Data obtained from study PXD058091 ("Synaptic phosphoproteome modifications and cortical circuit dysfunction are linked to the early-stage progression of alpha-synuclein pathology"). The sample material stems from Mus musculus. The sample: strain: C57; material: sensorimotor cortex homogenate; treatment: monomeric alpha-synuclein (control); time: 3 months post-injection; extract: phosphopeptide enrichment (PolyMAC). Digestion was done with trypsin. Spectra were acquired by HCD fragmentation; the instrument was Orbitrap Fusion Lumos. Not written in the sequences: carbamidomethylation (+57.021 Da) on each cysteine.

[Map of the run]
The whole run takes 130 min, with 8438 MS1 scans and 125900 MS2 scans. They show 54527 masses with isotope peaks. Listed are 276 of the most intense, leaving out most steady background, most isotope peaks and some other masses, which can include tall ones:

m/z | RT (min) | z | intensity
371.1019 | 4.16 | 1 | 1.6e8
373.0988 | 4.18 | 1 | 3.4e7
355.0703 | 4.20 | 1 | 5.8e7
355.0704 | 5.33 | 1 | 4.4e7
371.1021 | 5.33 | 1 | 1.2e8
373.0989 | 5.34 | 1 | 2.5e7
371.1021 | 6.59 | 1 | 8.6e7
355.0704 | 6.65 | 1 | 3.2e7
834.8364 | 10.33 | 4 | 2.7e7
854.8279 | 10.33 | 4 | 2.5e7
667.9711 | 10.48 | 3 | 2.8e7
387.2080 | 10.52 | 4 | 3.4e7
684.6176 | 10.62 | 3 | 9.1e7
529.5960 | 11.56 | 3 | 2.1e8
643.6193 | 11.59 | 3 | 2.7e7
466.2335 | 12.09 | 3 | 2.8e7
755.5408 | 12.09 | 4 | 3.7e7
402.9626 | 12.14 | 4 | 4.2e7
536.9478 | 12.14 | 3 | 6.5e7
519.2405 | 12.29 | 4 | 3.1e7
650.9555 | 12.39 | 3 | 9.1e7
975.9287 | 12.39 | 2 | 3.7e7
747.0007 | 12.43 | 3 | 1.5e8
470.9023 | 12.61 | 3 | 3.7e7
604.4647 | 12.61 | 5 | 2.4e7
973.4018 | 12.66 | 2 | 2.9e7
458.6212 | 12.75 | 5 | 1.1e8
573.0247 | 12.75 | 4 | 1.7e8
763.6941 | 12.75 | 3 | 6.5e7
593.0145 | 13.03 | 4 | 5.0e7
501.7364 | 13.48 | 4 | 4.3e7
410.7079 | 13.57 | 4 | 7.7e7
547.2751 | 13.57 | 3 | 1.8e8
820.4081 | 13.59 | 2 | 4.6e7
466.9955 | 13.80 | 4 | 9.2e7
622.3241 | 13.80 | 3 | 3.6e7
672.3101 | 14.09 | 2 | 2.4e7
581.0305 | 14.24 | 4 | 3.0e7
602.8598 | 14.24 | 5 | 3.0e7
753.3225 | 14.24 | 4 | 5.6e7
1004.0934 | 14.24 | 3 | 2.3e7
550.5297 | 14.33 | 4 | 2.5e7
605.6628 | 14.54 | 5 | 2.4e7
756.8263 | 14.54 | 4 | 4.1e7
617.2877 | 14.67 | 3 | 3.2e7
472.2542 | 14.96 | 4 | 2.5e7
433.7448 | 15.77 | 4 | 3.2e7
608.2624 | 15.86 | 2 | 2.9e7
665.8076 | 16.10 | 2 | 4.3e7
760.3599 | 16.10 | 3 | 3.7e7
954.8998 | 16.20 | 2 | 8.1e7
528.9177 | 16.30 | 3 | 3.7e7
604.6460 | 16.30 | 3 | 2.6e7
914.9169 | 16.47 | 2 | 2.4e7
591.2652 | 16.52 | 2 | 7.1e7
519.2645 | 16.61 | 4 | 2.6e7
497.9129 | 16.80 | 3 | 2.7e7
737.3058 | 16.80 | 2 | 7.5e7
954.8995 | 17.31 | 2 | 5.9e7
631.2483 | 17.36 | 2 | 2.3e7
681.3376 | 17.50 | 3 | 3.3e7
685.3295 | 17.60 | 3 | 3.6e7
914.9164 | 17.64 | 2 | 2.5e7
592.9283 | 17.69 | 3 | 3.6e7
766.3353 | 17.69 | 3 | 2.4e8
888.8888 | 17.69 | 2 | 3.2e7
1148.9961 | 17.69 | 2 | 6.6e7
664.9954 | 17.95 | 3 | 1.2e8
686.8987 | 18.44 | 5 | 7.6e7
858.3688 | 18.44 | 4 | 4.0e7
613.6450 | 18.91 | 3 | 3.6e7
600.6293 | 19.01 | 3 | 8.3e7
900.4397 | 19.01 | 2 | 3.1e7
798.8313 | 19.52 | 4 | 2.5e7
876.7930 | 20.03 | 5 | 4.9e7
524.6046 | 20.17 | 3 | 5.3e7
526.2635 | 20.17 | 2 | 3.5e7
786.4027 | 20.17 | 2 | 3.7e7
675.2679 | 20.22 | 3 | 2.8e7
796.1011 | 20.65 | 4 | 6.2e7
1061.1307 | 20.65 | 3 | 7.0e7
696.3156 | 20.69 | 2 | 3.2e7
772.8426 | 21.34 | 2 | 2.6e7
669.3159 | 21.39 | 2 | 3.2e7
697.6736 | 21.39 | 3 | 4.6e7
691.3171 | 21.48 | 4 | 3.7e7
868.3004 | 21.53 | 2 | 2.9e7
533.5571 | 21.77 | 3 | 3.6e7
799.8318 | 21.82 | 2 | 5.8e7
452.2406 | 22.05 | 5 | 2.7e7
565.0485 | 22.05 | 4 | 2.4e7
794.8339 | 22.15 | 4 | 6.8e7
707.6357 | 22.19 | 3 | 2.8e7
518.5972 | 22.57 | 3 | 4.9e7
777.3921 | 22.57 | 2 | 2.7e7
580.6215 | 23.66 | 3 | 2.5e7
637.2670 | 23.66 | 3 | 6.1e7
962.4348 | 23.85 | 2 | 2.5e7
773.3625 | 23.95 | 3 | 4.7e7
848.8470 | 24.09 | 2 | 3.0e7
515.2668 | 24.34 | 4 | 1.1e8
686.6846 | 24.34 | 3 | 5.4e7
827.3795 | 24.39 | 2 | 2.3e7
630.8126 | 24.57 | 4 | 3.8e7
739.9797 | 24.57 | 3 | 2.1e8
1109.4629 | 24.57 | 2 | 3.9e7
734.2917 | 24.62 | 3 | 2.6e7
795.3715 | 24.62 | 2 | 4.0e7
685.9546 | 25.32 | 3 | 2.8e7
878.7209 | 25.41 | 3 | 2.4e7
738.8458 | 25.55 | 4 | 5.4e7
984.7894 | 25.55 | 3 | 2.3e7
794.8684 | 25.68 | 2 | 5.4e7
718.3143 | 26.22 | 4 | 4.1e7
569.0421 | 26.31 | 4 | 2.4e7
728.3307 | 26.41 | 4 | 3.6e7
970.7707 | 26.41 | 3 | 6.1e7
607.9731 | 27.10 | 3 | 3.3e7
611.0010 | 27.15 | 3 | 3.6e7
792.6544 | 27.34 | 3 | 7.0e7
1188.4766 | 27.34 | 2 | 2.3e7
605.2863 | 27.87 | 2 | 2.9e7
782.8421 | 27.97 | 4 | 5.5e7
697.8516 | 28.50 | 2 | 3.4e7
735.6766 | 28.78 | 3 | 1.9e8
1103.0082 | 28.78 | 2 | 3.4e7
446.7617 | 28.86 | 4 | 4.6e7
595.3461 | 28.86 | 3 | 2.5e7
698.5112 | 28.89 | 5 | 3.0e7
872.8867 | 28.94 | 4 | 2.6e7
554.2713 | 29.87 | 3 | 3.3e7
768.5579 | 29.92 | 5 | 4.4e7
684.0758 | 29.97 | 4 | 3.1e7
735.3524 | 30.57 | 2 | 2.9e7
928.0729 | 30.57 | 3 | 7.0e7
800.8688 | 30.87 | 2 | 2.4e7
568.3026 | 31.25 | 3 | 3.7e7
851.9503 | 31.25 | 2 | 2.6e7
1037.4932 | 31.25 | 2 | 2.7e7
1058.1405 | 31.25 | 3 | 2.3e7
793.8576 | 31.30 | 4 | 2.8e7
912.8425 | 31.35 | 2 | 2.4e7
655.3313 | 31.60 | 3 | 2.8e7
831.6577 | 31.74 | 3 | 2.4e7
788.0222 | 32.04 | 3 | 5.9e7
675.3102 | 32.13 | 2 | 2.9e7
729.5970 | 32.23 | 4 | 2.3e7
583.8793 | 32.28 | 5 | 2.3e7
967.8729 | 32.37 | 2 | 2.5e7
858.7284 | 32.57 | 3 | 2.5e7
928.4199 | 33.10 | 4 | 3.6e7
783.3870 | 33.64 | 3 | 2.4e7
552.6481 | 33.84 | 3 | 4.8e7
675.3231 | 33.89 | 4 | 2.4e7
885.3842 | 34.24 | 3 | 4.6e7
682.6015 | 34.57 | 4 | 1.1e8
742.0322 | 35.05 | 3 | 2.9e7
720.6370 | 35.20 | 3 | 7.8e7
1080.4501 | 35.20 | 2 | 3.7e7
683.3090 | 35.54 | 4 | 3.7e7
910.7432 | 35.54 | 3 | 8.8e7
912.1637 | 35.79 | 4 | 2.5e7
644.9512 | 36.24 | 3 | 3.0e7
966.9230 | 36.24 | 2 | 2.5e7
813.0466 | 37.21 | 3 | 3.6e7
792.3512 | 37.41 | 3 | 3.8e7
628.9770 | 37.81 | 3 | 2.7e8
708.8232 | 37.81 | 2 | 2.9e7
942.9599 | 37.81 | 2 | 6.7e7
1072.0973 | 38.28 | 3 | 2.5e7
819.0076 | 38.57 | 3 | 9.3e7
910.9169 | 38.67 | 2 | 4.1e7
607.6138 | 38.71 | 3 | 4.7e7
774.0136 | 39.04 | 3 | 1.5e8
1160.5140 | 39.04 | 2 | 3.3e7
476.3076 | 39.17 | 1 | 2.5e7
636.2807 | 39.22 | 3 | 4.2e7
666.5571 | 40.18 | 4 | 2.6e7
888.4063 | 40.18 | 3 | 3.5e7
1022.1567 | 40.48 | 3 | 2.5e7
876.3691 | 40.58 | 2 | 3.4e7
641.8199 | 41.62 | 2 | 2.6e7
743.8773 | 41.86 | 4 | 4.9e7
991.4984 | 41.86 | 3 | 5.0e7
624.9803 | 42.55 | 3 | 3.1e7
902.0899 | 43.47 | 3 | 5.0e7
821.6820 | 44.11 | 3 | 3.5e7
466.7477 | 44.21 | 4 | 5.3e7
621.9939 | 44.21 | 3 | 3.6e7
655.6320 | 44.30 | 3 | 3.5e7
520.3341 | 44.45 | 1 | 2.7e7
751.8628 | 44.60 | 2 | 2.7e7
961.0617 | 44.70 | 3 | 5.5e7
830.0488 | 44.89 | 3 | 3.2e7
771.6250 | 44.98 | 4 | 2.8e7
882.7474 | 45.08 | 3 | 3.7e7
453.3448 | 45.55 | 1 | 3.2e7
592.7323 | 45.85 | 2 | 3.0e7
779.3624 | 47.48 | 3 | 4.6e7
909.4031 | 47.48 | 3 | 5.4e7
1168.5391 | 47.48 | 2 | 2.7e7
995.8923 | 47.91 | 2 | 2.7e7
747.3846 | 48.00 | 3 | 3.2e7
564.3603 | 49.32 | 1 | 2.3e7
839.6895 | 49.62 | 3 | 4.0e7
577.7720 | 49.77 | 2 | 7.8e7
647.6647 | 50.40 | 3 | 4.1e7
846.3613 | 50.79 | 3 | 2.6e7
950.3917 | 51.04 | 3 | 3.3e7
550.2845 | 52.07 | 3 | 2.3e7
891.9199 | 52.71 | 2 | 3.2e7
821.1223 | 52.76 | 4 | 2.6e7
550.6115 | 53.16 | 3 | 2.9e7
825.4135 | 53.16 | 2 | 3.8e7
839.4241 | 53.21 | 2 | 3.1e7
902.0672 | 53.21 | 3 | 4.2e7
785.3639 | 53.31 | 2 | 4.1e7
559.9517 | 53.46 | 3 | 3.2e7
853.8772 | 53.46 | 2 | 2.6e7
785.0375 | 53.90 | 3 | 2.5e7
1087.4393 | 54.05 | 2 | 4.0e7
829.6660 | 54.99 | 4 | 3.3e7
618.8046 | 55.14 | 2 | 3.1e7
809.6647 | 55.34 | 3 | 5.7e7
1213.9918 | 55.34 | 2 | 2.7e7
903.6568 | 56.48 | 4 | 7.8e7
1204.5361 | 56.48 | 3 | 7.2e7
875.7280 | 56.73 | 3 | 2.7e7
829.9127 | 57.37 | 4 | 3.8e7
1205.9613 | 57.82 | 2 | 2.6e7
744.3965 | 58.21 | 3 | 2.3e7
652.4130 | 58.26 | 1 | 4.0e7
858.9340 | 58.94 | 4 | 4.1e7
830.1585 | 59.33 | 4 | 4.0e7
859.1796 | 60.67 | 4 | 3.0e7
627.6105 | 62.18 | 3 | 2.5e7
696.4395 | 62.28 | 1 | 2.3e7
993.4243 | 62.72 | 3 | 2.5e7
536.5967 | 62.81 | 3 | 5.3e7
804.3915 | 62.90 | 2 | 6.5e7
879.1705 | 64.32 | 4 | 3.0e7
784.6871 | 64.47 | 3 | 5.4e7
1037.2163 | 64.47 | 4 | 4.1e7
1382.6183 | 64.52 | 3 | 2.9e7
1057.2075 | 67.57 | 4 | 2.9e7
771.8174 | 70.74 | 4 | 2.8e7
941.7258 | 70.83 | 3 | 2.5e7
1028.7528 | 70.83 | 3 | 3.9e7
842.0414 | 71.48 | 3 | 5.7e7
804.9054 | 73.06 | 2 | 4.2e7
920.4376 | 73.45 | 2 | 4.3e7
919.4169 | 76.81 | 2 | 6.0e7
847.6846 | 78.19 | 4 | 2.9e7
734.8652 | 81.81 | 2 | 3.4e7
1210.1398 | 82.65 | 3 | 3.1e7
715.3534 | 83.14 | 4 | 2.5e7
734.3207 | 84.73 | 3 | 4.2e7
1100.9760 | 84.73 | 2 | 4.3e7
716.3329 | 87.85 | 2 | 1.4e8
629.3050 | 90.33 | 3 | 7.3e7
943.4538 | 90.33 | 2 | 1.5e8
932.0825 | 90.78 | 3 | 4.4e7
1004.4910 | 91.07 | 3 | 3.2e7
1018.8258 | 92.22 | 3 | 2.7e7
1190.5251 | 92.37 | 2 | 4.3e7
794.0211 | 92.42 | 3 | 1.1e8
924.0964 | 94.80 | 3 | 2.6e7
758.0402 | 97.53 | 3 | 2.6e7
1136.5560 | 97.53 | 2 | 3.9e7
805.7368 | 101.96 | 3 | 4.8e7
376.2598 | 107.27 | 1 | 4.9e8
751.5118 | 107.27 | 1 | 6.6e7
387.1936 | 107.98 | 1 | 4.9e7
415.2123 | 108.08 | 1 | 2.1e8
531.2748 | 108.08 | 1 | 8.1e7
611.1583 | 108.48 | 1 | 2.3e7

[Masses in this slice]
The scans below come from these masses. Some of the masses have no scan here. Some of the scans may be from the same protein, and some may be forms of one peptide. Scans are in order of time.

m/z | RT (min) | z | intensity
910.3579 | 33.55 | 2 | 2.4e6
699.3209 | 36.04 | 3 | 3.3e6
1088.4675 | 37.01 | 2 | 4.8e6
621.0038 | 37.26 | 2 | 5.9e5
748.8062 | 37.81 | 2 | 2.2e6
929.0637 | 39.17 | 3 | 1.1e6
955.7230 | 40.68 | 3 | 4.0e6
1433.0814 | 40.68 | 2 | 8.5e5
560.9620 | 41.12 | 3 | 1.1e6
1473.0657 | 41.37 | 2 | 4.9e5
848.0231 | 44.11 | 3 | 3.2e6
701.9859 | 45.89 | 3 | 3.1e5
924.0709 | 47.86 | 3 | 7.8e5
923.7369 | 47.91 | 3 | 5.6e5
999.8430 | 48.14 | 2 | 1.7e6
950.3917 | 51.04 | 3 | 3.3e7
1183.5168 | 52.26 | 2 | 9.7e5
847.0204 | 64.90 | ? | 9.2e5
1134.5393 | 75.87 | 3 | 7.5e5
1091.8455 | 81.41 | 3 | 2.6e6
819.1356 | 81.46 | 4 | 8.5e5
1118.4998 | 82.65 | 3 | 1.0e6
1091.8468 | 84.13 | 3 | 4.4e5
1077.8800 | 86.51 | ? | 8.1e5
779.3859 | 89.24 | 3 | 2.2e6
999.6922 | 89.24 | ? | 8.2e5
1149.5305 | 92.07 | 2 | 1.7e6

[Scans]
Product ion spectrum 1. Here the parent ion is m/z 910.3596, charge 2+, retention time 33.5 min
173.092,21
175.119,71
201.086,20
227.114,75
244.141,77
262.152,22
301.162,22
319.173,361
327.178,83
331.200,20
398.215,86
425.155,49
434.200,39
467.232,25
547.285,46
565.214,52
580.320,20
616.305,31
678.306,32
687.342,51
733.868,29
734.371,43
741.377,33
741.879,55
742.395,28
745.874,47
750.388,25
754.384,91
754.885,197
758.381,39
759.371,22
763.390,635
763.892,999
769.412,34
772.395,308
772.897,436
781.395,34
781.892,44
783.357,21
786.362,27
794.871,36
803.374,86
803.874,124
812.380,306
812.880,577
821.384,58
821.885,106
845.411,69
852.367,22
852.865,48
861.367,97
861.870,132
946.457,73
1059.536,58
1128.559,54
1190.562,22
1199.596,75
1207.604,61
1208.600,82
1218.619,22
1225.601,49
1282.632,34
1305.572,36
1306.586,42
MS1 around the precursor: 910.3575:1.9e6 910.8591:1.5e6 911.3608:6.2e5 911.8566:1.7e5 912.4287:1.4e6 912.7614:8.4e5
First choice: SRT(+79.97)AS(+79.97)LTSAAS(+79.97)IDGSR
Confidence: fairly confident, 95%
Protein: Protein NDRG2 (Ndrg2, Q9QYG0)
Peak assignments:
y1 175.119
y2 262.152
y3 319.173
y4 434.200
y5 547.285
b2 244.141
b3 425.155
y3-H2O 301.162
y6-H3PO4 616.305
y7-H3PO4 687.342
y8-H3PO4 758.381
y9-H3PO4 845.411
y10-H3PO4 946.457
y11-H3PO4 1059.536
b2-NH3 227.114
b3-H3PO4 327.178
b4-H3PO4 398.215
b5-H3PO4 565.214
parent-H3PO4++ 861.367
parent-H3PO4++ isotope 861.870

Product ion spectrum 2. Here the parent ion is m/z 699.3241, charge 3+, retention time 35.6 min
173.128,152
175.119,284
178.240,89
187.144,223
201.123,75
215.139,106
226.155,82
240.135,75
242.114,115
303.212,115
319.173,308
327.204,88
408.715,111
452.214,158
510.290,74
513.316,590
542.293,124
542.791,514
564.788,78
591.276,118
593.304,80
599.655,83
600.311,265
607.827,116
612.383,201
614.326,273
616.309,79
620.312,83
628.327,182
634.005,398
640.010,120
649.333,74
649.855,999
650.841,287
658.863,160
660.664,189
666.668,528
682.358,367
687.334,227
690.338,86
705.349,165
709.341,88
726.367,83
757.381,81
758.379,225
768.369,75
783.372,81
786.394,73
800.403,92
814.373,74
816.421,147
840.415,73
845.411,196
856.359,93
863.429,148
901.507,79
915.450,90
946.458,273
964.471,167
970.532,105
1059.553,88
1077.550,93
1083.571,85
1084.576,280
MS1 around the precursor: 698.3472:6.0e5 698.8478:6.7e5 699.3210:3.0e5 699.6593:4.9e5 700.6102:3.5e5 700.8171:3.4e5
First choice: LSRSRTAS(+79.97)LTSAAS(+79.97)IDGSR
Confidence: doubtful, 30%
Other possibilities: LSRS(+79.97)RTASLTSAAS(+79.97)IDGSR - doubtful, 30%; LSRSRT(+79.97)ASLTSAAS(+79.97)IDGSR - doubtful, 15%; LS(+79.97)RSRTASLTSAAS(+79.97)IDGSR - doubtful, 5%; none of these - doubtful, 20%
Localization is not certain.
Protein: Protein NDRG2 (Ndrg2, Q9QYG0), if the peptide is right
Peak assignments (top candidate):
y1 175.119
y3 319.173
y8 856.359
b2 201.123
y6-H3PO4 616.309
y7-H3PO4 687.334
y8-H3PO4 758.379
y9-H3PO4 845.411
y10-H3PO4 946.458
y11-H3PO4 1059.553
b14-H3PO4++ 726.367
b16-H3PO4++ 840.415
a2 173.128
parent-H3PO4+++ 666.668

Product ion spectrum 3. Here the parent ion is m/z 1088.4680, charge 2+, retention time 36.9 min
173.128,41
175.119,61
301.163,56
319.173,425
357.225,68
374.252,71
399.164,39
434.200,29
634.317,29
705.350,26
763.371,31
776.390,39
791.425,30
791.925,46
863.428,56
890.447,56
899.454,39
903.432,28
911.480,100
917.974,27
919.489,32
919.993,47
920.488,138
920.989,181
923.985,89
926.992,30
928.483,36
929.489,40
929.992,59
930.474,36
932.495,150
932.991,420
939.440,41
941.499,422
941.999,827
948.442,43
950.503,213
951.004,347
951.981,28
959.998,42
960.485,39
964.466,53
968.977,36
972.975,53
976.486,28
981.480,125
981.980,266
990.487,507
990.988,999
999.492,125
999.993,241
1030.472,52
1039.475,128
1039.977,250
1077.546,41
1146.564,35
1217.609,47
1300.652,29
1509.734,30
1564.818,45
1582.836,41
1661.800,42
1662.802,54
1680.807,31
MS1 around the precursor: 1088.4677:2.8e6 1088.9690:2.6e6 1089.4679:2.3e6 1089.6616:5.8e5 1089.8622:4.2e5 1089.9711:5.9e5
Against scan 1, the neutral mass is about 356.22 Da heavier. Shared peaks include scan 1's y1, y3 and y4.
First choice: LSRS(+79.97)RT(+79.97)AS(+79.97)LTSAASIDGSR
Confidence: tentative, 50%
Other possibilities: LS(+79.97)RS(+79.97)RTAS(+79.97)LTSAASIDGSR - doubtful, 20%; LS(+79.97)RSRT(+79.97)AS(+79.97)LTSAASIDGSR - doubtful, 15%; none of these - doubtful, 15%
Localization is not certain.
Protein: Protein NDRG2 (Ndrg2, Q9QYG0)
Peak assignments (top candidate):
y1 175.119
y3 319.173
y4 434.200
y6 634.317
y7 705.350
y8 776.390
y9 863.428
y10 964.466
y11 1077.546
b3 357.225
y3-H2O 301.163
y12-H3PO4 1146.564
y13-H3PO4 1217.609
b6-H3PO4 763.371
a2 173.128
parent-H3PO4++ 1039.475
parent-H3PO4++ isotope 1039.977

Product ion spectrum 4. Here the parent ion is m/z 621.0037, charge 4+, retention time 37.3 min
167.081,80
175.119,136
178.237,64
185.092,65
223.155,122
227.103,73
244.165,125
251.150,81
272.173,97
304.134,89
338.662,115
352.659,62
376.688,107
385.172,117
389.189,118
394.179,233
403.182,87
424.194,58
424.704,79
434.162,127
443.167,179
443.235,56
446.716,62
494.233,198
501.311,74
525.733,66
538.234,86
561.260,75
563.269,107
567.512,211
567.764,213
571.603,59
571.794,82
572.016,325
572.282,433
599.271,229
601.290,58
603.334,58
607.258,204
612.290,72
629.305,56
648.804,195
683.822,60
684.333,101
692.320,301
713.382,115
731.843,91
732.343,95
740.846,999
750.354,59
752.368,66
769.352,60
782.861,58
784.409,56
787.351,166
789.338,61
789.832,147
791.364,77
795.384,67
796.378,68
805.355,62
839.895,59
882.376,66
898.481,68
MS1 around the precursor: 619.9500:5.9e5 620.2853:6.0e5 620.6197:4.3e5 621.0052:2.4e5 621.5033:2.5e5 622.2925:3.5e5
First choice: ERDHS(+79.97)PTPSVFNS(+79.97)DEERYR
Confidence: confident, 98%
Protein: Pre-mRNA 3'-end-processing factor FIP1 (Fip1l1, Q9D824)
Peak assignments:
y1 175.119
y5 752.368
y5++ 376.688
y12++ 789.832
b4 538.234
y8-H3PO4++ 525.733
y9-H3PO4++ 599.271
y10-H3PO4++ 648.804
y11-H3PO4++ 692.320
y12-H3PO4++ 740.846
y13-H3PO4++ 791.364
y14-H3PO4++ 839.895
b5-H3PO4 607.258
b5-H3PO4++ 304.134
b6-H3PO4++ 352.659
b7-H3PO4 805.355
b7-H3PO4++ 403.182
b7-H2O++ 443.167

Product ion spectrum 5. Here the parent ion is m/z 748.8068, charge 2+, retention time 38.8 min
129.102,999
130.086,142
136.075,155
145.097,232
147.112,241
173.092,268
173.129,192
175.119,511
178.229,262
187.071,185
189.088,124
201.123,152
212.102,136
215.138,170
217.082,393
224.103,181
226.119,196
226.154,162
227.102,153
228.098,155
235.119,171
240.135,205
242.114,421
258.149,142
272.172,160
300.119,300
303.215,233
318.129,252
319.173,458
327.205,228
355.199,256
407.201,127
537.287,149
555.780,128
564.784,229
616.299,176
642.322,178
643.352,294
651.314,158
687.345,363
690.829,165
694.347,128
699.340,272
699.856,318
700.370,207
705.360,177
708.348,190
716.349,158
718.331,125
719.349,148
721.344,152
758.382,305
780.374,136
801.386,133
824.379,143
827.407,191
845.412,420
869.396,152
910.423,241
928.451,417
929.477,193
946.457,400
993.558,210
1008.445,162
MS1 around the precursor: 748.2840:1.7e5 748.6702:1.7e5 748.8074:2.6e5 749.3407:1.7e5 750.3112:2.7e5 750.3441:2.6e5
First choice: TAS(+79.97)LTSAAS(+79.97)IDGSR
Confidence: fairly confident, 95%
Protein: Protein NDRG2 (Ndrg2, Q9QYG0)
Peak assignments:
y1 175.119
y3 319.173
b2 173.092
y6-H3PO4 616.299
y7-H3PO4 687.345
y8-H3PO4 758.382
y9-H3PO4 845.412
y10-H3PO4 946.457
b3-H3PO4 242.114
b4-H3PO4 355.199
a2 145.097

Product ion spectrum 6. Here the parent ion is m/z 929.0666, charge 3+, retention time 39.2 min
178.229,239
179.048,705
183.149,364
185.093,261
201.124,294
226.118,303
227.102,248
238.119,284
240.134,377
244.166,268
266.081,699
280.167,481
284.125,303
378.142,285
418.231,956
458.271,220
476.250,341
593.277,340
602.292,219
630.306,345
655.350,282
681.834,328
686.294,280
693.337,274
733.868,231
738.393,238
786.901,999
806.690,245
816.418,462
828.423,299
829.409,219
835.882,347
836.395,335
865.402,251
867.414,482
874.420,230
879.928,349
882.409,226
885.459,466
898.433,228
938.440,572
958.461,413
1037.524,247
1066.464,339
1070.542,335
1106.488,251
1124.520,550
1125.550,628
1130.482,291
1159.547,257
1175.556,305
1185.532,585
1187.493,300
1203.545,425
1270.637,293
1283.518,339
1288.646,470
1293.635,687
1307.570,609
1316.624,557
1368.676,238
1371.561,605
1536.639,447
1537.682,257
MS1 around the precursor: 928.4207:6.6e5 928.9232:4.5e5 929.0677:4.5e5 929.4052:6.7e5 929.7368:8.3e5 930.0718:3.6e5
First choice: SRTLS(+79.97)QSSESGTLPSGPPGHTM(+15.99)EVSC
Confidence: tentative, 60%
Other possibilities: SRTLSQS(+79.97)SESGTLPSGPPGHTM(+15.99)EVSC - doubtful, 10%; S(+79.97)RTLSQSSESGTLPSGPPGHTM(+15.99)EVSC - doubtful, 10%; SRTLSQSS(+79.97)ESGTLPSGPPGHTM(+15.99)EVSC - doubtful, 5%; none of these - doubtful, 15%
Localization is not certain.
Protein: Protein NDRG2 (Ndrg2, Q9QYG0)
Peak assignments (top candidate):
y1 179.048
y2 266.081
y10 1130.482
y11 1187.493
y13 1371.561
y13++ 686.294
b4 458.271
y10-CH4SO 1066.464
y13-CH4SO 1307.570
b6-H3PO4 655.350
b8-H3PO4 829.409
b9-H3PO4 958.461
b12-H3PO4 1203.545
b12-H2O 1283.518
b12-H3PO4++ 602.292
b13-H3PO4 1316.624

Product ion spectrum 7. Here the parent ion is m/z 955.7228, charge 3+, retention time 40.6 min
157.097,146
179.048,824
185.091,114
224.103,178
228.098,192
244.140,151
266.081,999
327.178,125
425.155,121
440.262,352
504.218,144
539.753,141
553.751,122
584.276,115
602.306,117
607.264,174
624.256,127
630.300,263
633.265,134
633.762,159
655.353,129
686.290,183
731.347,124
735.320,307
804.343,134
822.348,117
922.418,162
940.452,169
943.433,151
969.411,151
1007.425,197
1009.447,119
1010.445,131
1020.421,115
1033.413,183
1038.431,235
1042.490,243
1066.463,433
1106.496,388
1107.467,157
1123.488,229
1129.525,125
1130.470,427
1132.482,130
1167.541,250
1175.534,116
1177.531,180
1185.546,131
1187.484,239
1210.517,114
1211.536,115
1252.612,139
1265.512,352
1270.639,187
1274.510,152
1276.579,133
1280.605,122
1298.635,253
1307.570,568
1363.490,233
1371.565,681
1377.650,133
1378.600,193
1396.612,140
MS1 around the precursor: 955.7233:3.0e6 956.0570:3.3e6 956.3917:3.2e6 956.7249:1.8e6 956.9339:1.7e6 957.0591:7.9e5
First choice: SRT(+79.97)LS(+79.97)QSSESGTLPSGPPGHTM(+15.99)EVSC
Confidence: doubtful, 25%
Other possibilities: SRT(+79.97)LSQS(+79.97)SESGTLPSGPPGHTM(+15.99)EVSC - doubtful, 25%; S(+79.97)RTLS(+79.97)QSSESGTLPSGPPGHTM(+15.99)EVSC - doubtful, 15%; S(+79.97)RTLSQS(+79.97)SESGTLPSGPPGHTM(+15.99)EVSC - doubtful, 10%; none of these - doubtful, 25%
Localization is not certain.
Protein: Protein NDRG2 (Ndrg2, Q9QYG0), if the peptide is right
Peak assignments (top candidate):
y1 179.048
y2 266.081
y9 1033.413
y10 1130.470
y11 1187.484
y12 1274.510
y13 1371.565
y13++ 686.290
b2 244.140
b3 425.155
y9-CH4SO 969.411
y10-CH4SO 1066.463
y11-CH4SO 1123.488
y12-CH4SO 1210.517
y13-CH4SO 1307.570
b3-H3PO4 327.178
b4-H3PO4 440.262
b5-H3PO4 607.264
b6-H3PO4 735.320
b7-H3PO4 822.348
b9-H3PO4 1038.431
b12-H2O 1363.490
b13-H3PO4 1396.612
PS-CO internal 157.097
PS internal 185.091

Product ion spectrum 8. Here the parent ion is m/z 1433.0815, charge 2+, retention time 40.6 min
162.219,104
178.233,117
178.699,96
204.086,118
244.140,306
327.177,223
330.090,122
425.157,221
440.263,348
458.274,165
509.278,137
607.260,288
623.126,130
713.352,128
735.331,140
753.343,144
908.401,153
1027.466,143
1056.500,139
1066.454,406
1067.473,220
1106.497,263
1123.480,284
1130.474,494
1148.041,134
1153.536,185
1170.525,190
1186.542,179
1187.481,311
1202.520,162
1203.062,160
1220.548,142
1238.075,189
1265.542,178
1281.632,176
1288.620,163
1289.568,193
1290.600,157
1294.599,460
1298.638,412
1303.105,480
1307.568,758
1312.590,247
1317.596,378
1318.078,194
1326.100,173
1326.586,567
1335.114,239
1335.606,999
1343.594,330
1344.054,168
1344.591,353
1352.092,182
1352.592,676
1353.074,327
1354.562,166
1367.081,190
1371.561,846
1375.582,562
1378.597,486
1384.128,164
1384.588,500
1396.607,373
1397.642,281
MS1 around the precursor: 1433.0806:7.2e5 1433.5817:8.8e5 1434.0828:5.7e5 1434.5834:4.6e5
First choice: S(+79.97)RTLS(+79.97)QSSESGTLPSGPPGHTM(+15.99)EVSC
Confidence: tentative, 50%
Other possibilities: S(+79.97)RTLSQSSESGT(+79.97)LPSGPPGHTM(+15.99)EVSC - doubtful, 20%; S(+79.97)RTLSQSS(+79.97)ESGTLPSGPPGHTM(+15.99)EVSC - doubtful, 5%; S(+79.97)RTLSQSSES(+79.97)GTLPSGPPGHTM(+15.99)EVSC - doubtful, 5%; none of these - doubtful, 20%
Localization is not certain.
Protein: Protein NDRG2 (Ndrg2, Q9QYG0), if the peptide is right
Peak assignments (top candidate):
y10 1130.474
y11 1187.481
y13 1371.561
b3 425.157
b25++ 1344.054
y11-CH4SO 1123.480
y13-CH4SO 1307.568
b3-H3PO4 327.177
b4-H3PO4 440.263
b5-H3PO4 607.260
b6-H3PO4 735.331
b13-H3PO4 1396.607

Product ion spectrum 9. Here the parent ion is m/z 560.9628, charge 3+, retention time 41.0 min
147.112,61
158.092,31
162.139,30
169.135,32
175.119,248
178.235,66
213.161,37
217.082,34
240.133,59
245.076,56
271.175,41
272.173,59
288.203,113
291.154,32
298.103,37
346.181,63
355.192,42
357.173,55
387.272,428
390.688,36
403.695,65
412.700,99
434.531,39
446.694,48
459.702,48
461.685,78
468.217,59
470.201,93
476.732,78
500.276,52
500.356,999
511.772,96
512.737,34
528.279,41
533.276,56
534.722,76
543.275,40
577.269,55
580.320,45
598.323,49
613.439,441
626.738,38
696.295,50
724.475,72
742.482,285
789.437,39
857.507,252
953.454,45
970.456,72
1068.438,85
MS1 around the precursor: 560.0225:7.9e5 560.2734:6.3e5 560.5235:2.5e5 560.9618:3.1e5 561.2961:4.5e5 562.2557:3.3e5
First choice: KKTS(+79.97)GNQDEILVIR
Confidence: leaning, 65%
Other possibilities: KKT(+79.97)SGNQDEILVIR - doubtful, 30%
Localization is not certain.
Protein: Dynamin-1 (Dnm1, P39053)
Peak assignments (top candidate):
y1 175.119
y2 288.203
y3 387.272
y4 500.356
y5 613.439
y6 742.482
y7 857.507
b8++ 470.201
b9 1068.438
b9++ 534.722
y1-NH3 158.092
y2-NH3 271.175
y6-H2O 724.475
b8-NH3++ 461.685
b9-H3PO4 970.456
LV internal 213.161
DE-CO internal 217.082
DE internal 245.076

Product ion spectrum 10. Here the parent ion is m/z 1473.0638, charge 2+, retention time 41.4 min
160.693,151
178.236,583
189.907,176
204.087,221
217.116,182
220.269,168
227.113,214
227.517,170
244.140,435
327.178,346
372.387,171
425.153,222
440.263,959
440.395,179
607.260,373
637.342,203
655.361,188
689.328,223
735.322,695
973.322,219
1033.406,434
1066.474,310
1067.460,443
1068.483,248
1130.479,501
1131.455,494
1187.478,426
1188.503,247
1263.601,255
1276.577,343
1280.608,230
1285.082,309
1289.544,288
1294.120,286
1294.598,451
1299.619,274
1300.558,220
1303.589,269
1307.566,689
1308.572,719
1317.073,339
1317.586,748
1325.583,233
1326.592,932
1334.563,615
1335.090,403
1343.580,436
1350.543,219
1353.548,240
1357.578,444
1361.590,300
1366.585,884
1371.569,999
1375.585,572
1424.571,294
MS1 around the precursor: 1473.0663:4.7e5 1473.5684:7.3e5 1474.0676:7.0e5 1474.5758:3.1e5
First choice: S(+79.97)RTLS(+79.97)QSSESGT(+79.97)LPSGPPGHTM(+15.99)EVSC
Confidence: doubtful, 30%
Other possibilities: S(+79.97)RTLS(+79.97)QSS(+79.97)ESGTLPSGPPGHTM(+15.99)EVSC - doubtful, 10%; SRT(+79.97)LS(+79.97)QSSESGT(+79.97)LPSGPPGHTM(+15.99)EVSC - doubtful, 10%; S(+79.97)RTLS(+79.97)QS(+79.97)SESGTLPSGPPGHTM(+15.99)EVSC - doubtful, 10%; none of these - tentative, 40%
Localization is not certain.
Protein: Protein NDRG2 (Ndrg2, Q9QYG0), if the peptide is right
Peak assignments (top candidate):
y9 1033.406
y11 1187.478
y13 1371.569
b3 425.153
y13-CH4SO 1307.566
y13-H2O 1353.548
b3-H3PO4 327.178
b4-H3PO4 440.263
b5-H3PO4 607.260
b6-H3PO4 735.322
y13-CH4SO isotope 1308.572

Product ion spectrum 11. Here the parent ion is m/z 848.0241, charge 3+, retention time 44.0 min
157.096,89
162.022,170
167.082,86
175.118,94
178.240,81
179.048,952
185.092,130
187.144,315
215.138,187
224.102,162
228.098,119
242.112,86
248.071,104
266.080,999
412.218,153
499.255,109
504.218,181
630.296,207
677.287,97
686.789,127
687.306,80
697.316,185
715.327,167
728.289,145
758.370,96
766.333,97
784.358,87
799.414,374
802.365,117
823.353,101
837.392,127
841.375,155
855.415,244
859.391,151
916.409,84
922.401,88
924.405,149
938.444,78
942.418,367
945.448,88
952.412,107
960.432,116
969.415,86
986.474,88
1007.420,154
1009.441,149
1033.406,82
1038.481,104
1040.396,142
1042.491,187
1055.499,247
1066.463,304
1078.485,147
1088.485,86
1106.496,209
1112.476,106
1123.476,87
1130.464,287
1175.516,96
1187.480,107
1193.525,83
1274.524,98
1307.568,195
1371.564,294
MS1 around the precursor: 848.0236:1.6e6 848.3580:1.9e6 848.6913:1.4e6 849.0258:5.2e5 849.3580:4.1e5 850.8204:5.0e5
First choice: TLS(+79.97)QSSESGTLPSGPPGHTM(+15.99)EVSC
Confidence: tentative, 55%
Other possibilities: TLSQS(+79.97)SESGTLPSGPPGHTM(+15.99)EVSC - doubtful, 20%; TLSQSS(+79.97)ESGTLPSGPPGHTM(+15.99)EVSC - doubtful, 10%; TLSQSSES(+79.97)GTLPSGPPGHTM(+15.99)EVSC - doubtful, 10%
Localization is not certain.
Protein: Protein NDRG2 (Ndrg2, Q9QYG0)
Peak assignments (top candidate):
y1 179.048
y2 266.080
y9 1033.406
y10 1130.464
y11 1187.480
y13 1371.564
b2 215.138
y2-H2O 248.071
y9-CH4SO 969.415
y10-CH4SO 1066.463
y11-CH4SO 1123.476
y13-CH4SO 1307.568
y13-H2O++ 677.287
b4-H3PO4 412.218
b5-H3PO4 499.255
b7-H3PO4 715.327
b10-H3PO4 960.432
b10-H2O 1040.396
b19-H2O++ 942.418
a2 187.144
PS-CO internal 157.096
PS-H2O internal 167.082
PS internal 185.092
PSG-H2O internal 224.102
PSG internal 242.112

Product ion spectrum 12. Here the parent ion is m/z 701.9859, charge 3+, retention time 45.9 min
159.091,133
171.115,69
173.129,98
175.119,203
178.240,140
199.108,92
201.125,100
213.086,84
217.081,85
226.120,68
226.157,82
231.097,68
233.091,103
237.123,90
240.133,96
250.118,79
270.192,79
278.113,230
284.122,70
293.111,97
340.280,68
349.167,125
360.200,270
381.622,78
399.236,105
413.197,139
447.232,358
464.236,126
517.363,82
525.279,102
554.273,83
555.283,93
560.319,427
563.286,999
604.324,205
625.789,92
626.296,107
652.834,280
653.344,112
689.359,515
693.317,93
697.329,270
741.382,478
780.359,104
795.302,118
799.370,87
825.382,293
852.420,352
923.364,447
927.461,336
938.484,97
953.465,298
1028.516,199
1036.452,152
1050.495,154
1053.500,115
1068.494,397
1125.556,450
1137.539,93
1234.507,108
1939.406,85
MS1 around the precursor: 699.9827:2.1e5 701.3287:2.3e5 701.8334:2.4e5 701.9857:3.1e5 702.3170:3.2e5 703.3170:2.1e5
First choice: RIEGS(+79.97)GDQIDTYELSGGAR
Confidence: confident, 99%
Protein: Dynamin-1 (Dnm1, P39053)
Peak assignments:
y1 175.119
y4 360.200
y5 447.232
y6 560.319
y7 689.359
y8 852.420
y9 953.465
y10 1068.494
b2 270.192
b3 399.236
b7 795.302
b8 923.364
b9 1036.452
y10-H2O 1050.495
b5-H3PO4 525.279
b7-H3PO4 697.329
b7-H3PO4++ 349.167
b8-H3PO4 825.382
b8-H3PO4++ 413.197
b9-H3PO4 938.484
b10-H3PO4 1053.500
b11-H2O 1234.507
b14-H3PO4++ 780.359
LS-CO internal 173.129
LS internal 201.125
DT internal 217.081
YE internal 293.111
Likely also present: YNPTWHCIVGR, charge 2, m/z 701.84; its peaks: b2 278.113, y5 604.324, y6 741.382, y7 927.461, y8 1028.516, y9 1125.556

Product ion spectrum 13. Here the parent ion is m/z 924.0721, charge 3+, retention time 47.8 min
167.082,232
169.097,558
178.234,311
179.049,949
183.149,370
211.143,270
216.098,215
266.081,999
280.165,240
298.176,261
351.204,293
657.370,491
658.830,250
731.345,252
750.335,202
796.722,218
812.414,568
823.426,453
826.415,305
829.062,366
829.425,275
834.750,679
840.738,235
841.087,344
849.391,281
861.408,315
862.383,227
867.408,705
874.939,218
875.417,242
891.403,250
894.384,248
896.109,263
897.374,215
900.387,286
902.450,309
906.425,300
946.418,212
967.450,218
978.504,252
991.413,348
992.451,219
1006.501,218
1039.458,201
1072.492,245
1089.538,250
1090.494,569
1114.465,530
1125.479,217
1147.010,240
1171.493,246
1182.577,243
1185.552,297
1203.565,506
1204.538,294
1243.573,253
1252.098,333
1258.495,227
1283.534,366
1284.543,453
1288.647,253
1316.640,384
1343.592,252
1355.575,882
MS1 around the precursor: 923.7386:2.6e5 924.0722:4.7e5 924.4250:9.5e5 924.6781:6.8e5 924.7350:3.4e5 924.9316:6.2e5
First choice: SRTLS(+79.97)QSSESGTLPSGPPGHTMEVSC picked at isotope +1
Confidence: doubtful, 25%
Other possibilities: S(+79.97)RTLSQSSESGTLPSGPPGHTMEVSC picked at isotope +1 - doubtful, 20%; SRTLSQS(+79.97)SESGTLPSGPPGHTMEVSC picked at isotope +1 - doubtful, 15%; SRTLSQSS(+79.97)ESGTLPSGPPGHTMEVSC picked at isotope +1 - doubtful, 15%; none of these - doubtful, 25%
Localization is not certain.
Protein: Protein NDRG2 (Ndrg2, Q9QYG0), if the peptide is right
Peak assignments (top candidate):
y1 179.049
y2 266.081
y10 1114.465
y11 1171.493
y13 1355.575
b8-H3PO4 829.425
b12-H3PO4 1203.565
b12-H2O 1283.534
b13-H3PO4 1316.640
b13-H3PO4++ 658.830
LPS-H2O internal 280.165
LPS internal 298.176
b12-H2O isotope 1284.543

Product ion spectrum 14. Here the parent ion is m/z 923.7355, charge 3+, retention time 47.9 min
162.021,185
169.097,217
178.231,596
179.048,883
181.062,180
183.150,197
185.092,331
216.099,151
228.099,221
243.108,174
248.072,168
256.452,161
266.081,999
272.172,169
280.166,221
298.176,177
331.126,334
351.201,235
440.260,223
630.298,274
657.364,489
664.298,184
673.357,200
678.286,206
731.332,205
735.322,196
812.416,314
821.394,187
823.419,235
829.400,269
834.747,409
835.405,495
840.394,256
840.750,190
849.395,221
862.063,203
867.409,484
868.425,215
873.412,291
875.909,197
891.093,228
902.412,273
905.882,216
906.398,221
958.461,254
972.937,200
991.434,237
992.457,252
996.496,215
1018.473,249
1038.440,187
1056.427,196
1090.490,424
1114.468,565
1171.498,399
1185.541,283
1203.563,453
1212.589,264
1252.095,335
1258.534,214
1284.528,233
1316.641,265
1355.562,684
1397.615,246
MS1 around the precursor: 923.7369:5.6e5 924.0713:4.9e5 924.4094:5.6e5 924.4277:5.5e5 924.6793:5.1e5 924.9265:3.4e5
First choice: SRTLSQS(+79.97)SESGTLPSGPPGHTMEVSC
Confidence: doubtful, 35%
Other possibilities: S(+79.97)RTLSQSSESGTLPSGPPGHTMEVSC - doubtful, 25%; SRTLSQSS(+79.97)ESGTLPSGPPGHTMEVSC - doubtful, 15%; SRT(+79.97)LSQSSESGTLPSGPPGHTMEVSC - doubtful, 10%; none of these - doubtful, 15%
Localization is not certain.
Protein: Protein NDRG2 (Ndrg2, Q9QYG0)
Peak assignments (top candidate):
y1 179.048
y2 266.081
y10 1114.468
y11 1171.498
y12 1258.534
y13 1355.562
y13++ 678.286
b6 673.357
b9 1056.427
y2-H2O 248.072
b4-H2O 440.260
b8-H3PO4 829.400
b9-H3PO4 958.461
b9-H2O 1038.440
b12-H3PO4 1203.563
b12-NH3 1284.528
b13-H3PO4 1316.641
b13-NH3 1397.615
LPS-H2O internal 280.166
LPS internal 298.176

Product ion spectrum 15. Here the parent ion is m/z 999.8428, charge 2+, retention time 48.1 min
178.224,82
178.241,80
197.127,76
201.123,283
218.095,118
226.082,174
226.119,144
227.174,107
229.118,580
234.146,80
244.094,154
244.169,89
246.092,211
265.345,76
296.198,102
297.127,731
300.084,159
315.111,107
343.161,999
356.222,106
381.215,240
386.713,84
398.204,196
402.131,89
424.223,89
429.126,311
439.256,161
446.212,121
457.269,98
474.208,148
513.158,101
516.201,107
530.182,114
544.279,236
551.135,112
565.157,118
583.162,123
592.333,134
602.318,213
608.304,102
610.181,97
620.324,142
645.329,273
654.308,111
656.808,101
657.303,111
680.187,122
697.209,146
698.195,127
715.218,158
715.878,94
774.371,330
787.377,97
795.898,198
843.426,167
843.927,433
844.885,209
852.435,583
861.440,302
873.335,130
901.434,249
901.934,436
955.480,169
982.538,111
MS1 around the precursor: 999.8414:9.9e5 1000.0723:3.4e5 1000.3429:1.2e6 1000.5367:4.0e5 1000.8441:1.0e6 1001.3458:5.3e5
First choice: VENMSSNQDGNDS(+79.97)DEFM
Confidence: leaning, 65%
Other possibilities: VENMSS(+79.97)NQDGNDSDEFM - doubtful, 15%; VENMS(+79.97)SNQDGNDSDEFM - doubtful, 5%
Localization is not certain.
Protein: Coiled-coil domain-containing protein 25 (Ccdc25, Q78PG9)
Peak assignments (top candidate):
y2 297.127
b2 229.118
b3 343.161
b4 474.208
b8-NH3 873.335
a2 201.123

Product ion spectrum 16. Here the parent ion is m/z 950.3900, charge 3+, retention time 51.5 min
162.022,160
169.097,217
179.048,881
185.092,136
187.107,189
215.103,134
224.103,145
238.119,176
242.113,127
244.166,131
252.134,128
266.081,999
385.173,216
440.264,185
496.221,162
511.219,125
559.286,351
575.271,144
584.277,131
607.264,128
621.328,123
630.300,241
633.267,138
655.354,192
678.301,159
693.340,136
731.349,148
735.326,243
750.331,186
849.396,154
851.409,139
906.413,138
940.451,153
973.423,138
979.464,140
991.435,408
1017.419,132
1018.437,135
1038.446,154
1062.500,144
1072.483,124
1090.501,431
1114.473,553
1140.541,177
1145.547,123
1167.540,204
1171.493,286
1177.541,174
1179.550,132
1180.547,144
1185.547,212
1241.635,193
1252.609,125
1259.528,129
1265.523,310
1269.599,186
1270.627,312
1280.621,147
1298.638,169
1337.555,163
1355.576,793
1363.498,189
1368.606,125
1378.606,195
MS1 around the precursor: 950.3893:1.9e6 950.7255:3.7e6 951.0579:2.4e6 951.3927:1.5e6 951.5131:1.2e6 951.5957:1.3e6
First choice: S(+79.97)RTLS(+79.97)QSSESGTLPSGPPGHTMEVSC
Confidence: doubtful, 30%
Other possibilities: S(+79.97)RTLSQS(+79.97)SESGTLPSGPPGHTMEVSC - doubtful, 15%; S(+79.97)RTLSQSS(+79.97)ESGTLPSGPPGHTMEVSC - doubtful, 10%; SRT(+79.97)LS(+79.97)QSSESGTLPSGPPGHTMEVSC - doubtful, 10%; none of these - doubtful, 35%
Localization is not certain.
Protein: Protein NDRG2 (Ndrg2, Q9QYG0), if the peptide is right
Peak assignments (top candidate):
y1 179.048
y2 266.081
y9 1017.419
y10 1114.473
y11 1171.493
y13 1355.576
y13++ 678.301
y13-H2O 1337.555
b4-H3PO4 440.264
b5-H3PO4 607.264
b6-H3PO4 735.326
b12-H2O 1363.498
PSG-H2O internal 224.103
PSG internal 242.113
GPP internal 252.134

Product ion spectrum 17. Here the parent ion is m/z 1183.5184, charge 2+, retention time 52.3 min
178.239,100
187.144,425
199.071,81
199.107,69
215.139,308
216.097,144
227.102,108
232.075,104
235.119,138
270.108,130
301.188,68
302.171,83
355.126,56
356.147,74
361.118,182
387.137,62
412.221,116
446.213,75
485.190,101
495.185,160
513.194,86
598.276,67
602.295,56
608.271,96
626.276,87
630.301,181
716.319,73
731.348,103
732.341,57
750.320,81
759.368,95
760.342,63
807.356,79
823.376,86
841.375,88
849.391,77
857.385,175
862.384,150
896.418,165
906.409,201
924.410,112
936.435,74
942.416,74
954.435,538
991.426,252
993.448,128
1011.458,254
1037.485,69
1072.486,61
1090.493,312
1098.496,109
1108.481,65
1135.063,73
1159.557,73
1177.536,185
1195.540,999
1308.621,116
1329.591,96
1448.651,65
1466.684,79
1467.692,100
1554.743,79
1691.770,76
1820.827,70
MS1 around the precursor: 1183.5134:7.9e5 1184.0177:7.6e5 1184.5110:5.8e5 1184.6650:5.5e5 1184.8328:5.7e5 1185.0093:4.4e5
First choice: TLSQSSES(+79.97)GTLPSGPPGHTMEVS
Confidence: doubtful, 35%
Other possibilities: TLSQS(+79.97)SESGTLPSGPPGHTMEVS - doubtful, 25%; TLSQSS(+79.97)ESGTLPSGPPGHTMEVS - doubtful, 20%; TLSQSSESGT(+79.97)LPSGPPGHTMEVS - doubtful, 5%; none of these - doubtful, 15%
Localization is not certain.
Protein: Protein NDRG2 (Ndrg2, Q9QYG0)
Peak assignments (top candidate):
y8 857.385
y9 954.435
y10 1011.458
y11 1098.496
y12 1195.540
y12++ 598.276
y13 1308.621
y15 1466.684
b2 215.139
b3 302.171
y9-H2O 936.435
y10-H2O 993.448
y12-H2O 1177.536
b4-H2O 412.221
b7-NH3 716.319
b19-H2O++ 942.416
a2 187.144
SQ internal 216.097
y15 isotope 1467.692

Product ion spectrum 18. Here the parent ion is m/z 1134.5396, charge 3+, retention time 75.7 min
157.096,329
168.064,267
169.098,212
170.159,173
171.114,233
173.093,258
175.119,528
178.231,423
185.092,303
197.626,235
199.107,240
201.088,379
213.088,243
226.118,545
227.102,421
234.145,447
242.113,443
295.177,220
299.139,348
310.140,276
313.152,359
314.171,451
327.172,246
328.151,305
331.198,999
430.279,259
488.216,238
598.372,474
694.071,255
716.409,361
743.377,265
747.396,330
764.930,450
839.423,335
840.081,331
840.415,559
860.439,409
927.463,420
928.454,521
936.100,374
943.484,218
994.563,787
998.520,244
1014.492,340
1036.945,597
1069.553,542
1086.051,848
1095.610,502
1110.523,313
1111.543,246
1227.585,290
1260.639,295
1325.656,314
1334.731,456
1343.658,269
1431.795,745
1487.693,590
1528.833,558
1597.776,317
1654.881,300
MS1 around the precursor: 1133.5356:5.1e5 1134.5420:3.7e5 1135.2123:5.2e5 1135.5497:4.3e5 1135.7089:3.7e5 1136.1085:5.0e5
First choice: SPGAFDMSGVGGSLAESVGS(+79.97)PPPAATPTPTPPTRK
Confidence: leaning, 65%
Other possibilities: SPGAFDMSGVGGSLAES(+79.97)VGSPPPAATPTPTPPTRK - doubtful, 10%; SPGAFDMS(+79.97)GVGGSLAESVGSPPPAATPTPTPPTRK - doubtful, 10%; SPGAFDMSGVGGS(+79.97)LAESVGSPPPAATPTPTPPTRK - doubtful, 5%
Localization is not certain.
Protein: Epsin-1 (Epn1, Q80VP1)
Peak assignments (top candidate):
y5 598.372
y9 994.563
y10 1095.610
y13 1334.731
y14 1431.795
y14++ 716.409
y15 1528.833
y15++ 764.930
b2 185.092
b3 242.113
b4 313.152
y16-H2O++ 839.423
y17-H3PO4 1654.881
a2 157.096
PGA internal 226.118
LAE internal 314.171
PGAFD internal 488.216

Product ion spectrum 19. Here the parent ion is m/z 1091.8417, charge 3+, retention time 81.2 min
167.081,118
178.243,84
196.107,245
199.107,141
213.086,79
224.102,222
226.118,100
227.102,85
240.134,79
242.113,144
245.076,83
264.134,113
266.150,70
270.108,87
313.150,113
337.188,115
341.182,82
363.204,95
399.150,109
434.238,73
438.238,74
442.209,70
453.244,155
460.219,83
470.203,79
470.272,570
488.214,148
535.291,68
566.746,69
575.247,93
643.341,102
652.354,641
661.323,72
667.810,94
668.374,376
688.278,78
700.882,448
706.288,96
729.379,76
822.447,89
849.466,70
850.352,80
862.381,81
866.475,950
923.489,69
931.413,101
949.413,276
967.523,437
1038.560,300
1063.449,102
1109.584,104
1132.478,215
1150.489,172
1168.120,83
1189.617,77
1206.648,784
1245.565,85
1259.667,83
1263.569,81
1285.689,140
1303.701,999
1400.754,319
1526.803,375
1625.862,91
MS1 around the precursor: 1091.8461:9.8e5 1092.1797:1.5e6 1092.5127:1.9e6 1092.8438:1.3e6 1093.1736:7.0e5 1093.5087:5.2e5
First choice: SPGAFDMSGVGGSLAESVGS(+79.97)PPPAATPTPTPPTR
Confidence: confident, 98%
Protein: Epsin-1 (Epn1, Q80VP1)
Peak assignments:
y4 470.272
y6 668.374
y8 866.475
y9 967.523
y10 1038.560
y12 1206.648
y13 1303.701
y13++ 652.354
y14 1400.754
y14++ 700.882
b3 242.113
b4 313.150
b5 460.219
b6 575.247
b7 706.288
b10 949.413
b12 1063.449
b13 1150.489
b14 1263.569
y4-NH3 453.244
y12-NH3 1189.617
y13-H2O 1285.689
y16-H3PO4 1526.803
y17-H3PO4 1625.862
b2-H2O 167.081
b3-H2O 224.102
b5-H2O 442.209
b7-H2O 688.278
b13-H2O 1132.478
b14-H2O 1245.565
TP internal 199.107
PGA internal 226.118
PAA internal 240.134
PPA internal 266.150
PPAA internal 337.188
PAAT internal 341.182
PPPA internal 363.204
PPPAA internal 434.238
PPAAT internal 438.238
PGAFD internal 488.214
PPPAAT internal 535.291

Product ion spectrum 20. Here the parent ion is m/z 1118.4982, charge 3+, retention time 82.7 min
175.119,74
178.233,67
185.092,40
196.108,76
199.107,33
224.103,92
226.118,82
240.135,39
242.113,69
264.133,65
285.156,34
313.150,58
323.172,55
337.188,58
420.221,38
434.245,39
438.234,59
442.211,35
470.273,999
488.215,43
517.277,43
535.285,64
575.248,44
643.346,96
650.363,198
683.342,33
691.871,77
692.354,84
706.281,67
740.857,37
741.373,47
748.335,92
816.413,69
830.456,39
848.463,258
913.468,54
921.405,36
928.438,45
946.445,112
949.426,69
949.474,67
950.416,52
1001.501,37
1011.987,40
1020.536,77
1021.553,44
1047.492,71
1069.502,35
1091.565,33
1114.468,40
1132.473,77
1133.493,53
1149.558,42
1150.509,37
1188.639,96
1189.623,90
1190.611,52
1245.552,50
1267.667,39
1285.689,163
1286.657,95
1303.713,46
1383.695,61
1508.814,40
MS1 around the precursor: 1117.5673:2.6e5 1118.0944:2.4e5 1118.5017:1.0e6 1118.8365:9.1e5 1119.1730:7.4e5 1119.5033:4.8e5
First choice: SPGAFDMSGVGGSLAESVGS(+79.97)PPPAATPTPT(+79.97)PPTR
Confidence: doubtful, 30%
Other possibilities: SPGAFDMS(+79.97)GVGGSLAESVGSPPPAATPTPT(+79.97)PPTR - doubtful, 25%; SPGAFDMSGVGGS(+79.97)LAESVGSPPPAATPTPT(+79.97)PPTR - doubtful, 20%; SPGAFDMSGVGGSLAES(+79.97)VGSPPPAATPTPT(+79.97)PPTR - doubtful, 15%
Localization is not certain.
Protein: Epsin-1 (Epn1, Q80VP1)
Peak assignments (top candidate):
y1 175.119
y4 470.273
y6 748.335
y8 946.445
y9 1047.492
y14++ 740.857
b2 185.092
b3 242.113
b4 313.150
b6 575.248
b7 706.281
b10 949.426
y6-H3PO4 650.363
y8-H3PO4 848.463
y8-H2O 928.438
y10-H3PO4 1020.536
y11-H3PO4 1091.565
y12-H3PO4 1188.639
y13-H3PO4 1285.689
y13-H3PO4++ 643.346
y13-H2O++ 683.342
y14-H3PO4++ 691.871
b3-H2O 224.103
b5-H2O 442.211
b13-H2O 1132.473
b14-H2O 1245.552
a4 285.156
TP internal 199.107
PGA internal 226.118
PAA internal 240.135
PPAA internal 337.188
PPAAT internal 438.234
PGAFD internal 488.215
PPPAAT internal 535.285

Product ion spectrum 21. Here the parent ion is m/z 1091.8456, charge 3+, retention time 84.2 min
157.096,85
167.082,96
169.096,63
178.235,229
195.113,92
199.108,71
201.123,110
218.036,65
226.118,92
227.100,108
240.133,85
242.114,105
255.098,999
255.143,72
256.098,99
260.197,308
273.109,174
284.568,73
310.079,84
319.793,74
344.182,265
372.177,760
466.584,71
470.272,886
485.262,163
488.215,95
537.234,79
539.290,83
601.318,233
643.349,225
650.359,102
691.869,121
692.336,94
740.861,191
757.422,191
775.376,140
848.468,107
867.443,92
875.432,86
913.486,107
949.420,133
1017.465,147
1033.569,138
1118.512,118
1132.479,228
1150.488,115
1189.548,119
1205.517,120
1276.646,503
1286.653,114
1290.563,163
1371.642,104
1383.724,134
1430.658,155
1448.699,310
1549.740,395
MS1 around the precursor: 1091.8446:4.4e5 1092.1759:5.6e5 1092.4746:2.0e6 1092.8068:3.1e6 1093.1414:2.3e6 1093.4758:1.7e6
First choice: SPGAFDMSGVGGSLAESVGSPPPAAT(+79.97)PTPTPPTR
Confidence: doubtful, 20%
Other possibilities: SPGAFDMSGVGGSLAESVGSPPPAATPTPT(+79.97)PPTR - doubtful, 20%; SPGAFDMSGVGGSLAESVGSPPPAATPT(+79.97)PTPPTR - doubtful, 15%; none of these - tentative, 45%
Localization is not certain.
Protein: Epsin-1 (Epn1, Q80VP1), if the peptide is right
Peak assignments (top candidate):
y4 470.272
y10 1118.512
y11 1189.548
y13++ 692.336
y14++ 740.861
b3 242.114
b10 949.420
b13 1150.488
y6-H2O 650.359
y8-H2O 848.468
y13-H3PO4++ 643.349
y14-H3PO4++ 691.869
y15-H2O 1549.740
y15-H2O++ 775.376
b2-H2O 167.082
b13-H2O 1132.479
a2 157.096
PGA internal 226.118
PAA internal 240.133
PGAFD internal 488.215

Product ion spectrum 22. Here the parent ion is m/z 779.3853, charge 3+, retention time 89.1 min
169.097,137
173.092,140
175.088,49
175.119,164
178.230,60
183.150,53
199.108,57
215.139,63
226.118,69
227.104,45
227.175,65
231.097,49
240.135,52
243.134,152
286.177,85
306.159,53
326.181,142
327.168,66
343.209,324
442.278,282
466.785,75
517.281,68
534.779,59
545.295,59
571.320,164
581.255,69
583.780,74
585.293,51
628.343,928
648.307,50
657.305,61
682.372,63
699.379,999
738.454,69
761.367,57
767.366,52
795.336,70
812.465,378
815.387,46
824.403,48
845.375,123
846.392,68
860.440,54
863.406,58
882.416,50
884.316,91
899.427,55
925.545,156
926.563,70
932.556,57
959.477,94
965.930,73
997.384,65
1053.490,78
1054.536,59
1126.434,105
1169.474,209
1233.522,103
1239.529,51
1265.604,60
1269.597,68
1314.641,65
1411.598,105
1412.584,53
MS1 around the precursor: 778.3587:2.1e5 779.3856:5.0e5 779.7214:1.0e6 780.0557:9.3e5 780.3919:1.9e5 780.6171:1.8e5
First choice: TALPTS(+79.97)GSSTGELELLAGEVPAR
Confidence: doubtful, 30%
Other possibilities: TALPTSGS(+79.97)STGELELLAGEVPAR - doubtful, 20%; TALPT(+79.97)SGSSTGELELLAGEVPAR - doubtful, 20%; TALPTSGSS(+79.97)TGELELLAGEVPAR - doubtful, 15%
Localization is not certain.
Protein: Epsin-1 (Epn1, Q80VP1)
Peak assignments (top candidate):
y1 175.119
y3 343.209
y4 442.278
y5 571.320
y6 628.343
y7 699.379
y8 812.465
y9 925.545
b2 173.092
b3 286.177
b8 795.336
b12 1169.474
b14 1411.598
y3-NH3 326.181
y6-NH3++ 306.159
PA internal 169.097
PT internal 199.108
EL-CO internal 215.139
LL internal 227.175
EL internal 243.134

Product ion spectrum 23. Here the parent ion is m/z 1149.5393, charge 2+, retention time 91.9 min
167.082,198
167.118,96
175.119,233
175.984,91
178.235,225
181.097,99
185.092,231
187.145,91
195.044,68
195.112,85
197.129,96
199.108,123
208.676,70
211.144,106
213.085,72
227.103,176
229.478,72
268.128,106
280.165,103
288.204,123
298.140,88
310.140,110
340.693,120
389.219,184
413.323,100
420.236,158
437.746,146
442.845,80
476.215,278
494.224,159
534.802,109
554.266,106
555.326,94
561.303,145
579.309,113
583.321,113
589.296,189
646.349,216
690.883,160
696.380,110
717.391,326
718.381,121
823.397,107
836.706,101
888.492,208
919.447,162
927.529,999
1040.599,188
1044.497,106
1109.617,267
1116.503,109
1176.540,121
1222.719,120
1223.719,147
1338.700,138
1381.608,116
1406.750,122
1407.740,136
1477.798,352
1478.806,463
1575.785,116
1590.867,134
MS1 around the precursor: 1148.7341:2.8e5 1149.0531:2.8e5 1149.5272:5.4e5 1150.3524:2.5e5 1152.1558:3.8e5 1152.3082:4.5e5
First choice: EPTPSIAS(+79.97)DIS(+79.97)LPIATQELR
Confidence: leaning, 70%
Other possibilities: EPT(+79.97)PSIASDIS(+79.97)LPIATQELR - doubtful, 20%; EPTPS(+79.97)IASDIS(+79.97)LPIATQELR - doubtful, 10%
Localization is not certain.
Protein: Extended synaptotagmin-2 (Esyt2, Q3TZZ7)
Peak assignments (top candidate):
y1 175.119
y2 288.204
y5 646.349
y6 717.391
y8 927.529
b2 227.103
y10-H3PO4++ 555.326
y11-H3PO4 1222.719
y14-H3PO4 1575.785
b3-H2O 310.140
b5-H2O 494.224
a2 199.108
y11-H3PO4 isotope 1223.719

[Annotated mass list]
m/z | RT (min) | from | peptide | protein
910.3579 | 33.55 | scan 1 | SRT(+79.97)AS(+79.97)LTSAAS(+79.97)IDGSR | Ndrg2
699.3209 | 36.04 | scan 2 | LSRSRTAS(+79.97)LTSAAS(+79.97)IDGSR (only a guess) | Ndrg2, if the peptide is right
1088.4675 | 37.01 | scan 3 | LSRS(+79.97)RT(+79.97)AS(+79.97)LTSAASIDGSR (site uncertain) | Ndrg2
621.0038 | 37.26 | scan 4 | ERDHS(+79.97)PTPSVFNS(+79.97)DEERYR | Fip1l1
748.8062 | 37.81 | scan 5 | TAS(+79.97)LTSAAS(+79.97)IDGSR | Ndrg2
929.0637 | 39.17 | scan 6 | SRTLS(+79.97)QSSESGTLPSGPPGHTM(+15.99)EVSC (site uncertain) | Ndrg2
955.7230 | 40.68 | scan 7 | SRT(+79.97)LS(+79.97)QSSESGTLPSGPPGHTM(+15.99)EVSC (only a guess) | Ndrg2, if the peptide is right
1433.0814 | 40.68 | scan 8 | S(+79.97)RTLS(+79.97)QSSESGTLPSGPPGHTM(+15.99)EVSC (only a guess) | Ndrg2, if the peptide is right
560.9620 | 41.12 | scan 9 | KKTS(+79.97)GNQDEILVIR (site uncertain) | Dnm1
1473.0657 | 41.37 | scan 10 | S(+79.97)RTLS(+79.97)QSSESGT(+79.97)LPSGPPGHTM(+15.99)EVSC (only a guess) | Ndrg2, if the peptide is right
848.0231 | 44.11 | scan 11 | TLS(+79.97)QSSESGTLPSGPPGHTM(+15.99)EVSC (site uncertain) | Ndrg2
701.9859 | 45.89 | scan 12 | RIEGS(+79.97)GDQIDTYELSGGAR | Dnm1
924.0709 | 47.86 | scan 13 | SRTLS(+79.97)QSSESGTLPSGPPGHTMEVSC picked at isotope +1 (only a guess) | Ndrg2, if the peptide is right
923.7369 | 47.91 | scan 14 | SRTLSQS(+79.97)SESGTLPSGPPGHTMEVSC (site uncertain) | Ndrg2
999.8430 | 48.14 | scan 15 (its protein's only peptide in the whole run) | VENMSSNQDGNDS(+79.97)DEFM (site uncertain) | Ccdc25 (rests on one peptide)
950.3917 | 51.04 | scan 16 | S(+79.97)RTLS(+79.97)QSSESGTLPSGPPGHTMEVSC (only a guess) | Ndrg2, if the peptide is right
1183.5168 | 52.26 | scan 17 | TLSQSSES(+79.97)GTLPSGPPGHTMEVS (site uncertain) | Ndrg2
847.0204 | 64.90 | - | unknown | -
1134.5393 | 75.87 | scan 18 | SPGAFDMSGVGGSLAESVGS(+79.97)PPPAATPTPTPPTRK (site uncertain) | Epn1
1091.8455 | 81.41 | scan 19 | SPGAFDMSGVGGSLAESVGS(+79.97)PPPAATPTPTPPTR | Epn1
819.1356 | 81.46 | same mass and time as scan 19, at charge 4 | SPGAFDMSGVGGSLAESVGS(+79.97)PPPAATPTPTPPTR | Epn1
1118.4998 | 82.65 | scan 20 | SPGAFDMSGVGGSLAESVGS(+79.97)PPPAATPTPT(+79.97)PPTR (site uncertain) | Epn1
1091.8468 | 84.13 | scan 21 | SPGAFDMSGVGGSLAESVGSPPPAAT(+79.97)PTPTPPTR (only a guess) | Epn1, if the peptide is right
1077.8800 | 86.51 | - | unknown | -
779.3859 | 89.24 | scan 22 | TALPTS(+79.97)GSSTGELELLAGEVPAR (site uncertain) | Epn1
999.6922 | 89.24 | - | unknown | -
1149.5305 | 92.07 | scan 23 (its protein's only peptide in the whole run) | EPTPSIAS(+79.97)DIS(+79.97)LPIATQELR (site uncertain) | Esyt2 (rests on one peptide)

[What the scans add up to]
- Scans 1, 3, 5, 6, 11, 14 and 17: 6 peptides of Protein NDRG2 (Ndrg2, Q9QYG0). These scans cover residues 325-343 and 346-371 of its 371 residues. Scans 2, 7, 8, 10, 13 and 16 may belong here too.
- Scans 9 and 12: 2 peptides of Dynamin-1 (Dnm1, P39053). These scans cover residues 343-361 and 509-522 of its 867 residues.
- Scans 18, 19, 20 and 22: 3 peptides of Epsin-1 (Epn1, Q80VP1). These scans cover residues 411-468 of its 575 residues. Scan 21 may belong here too.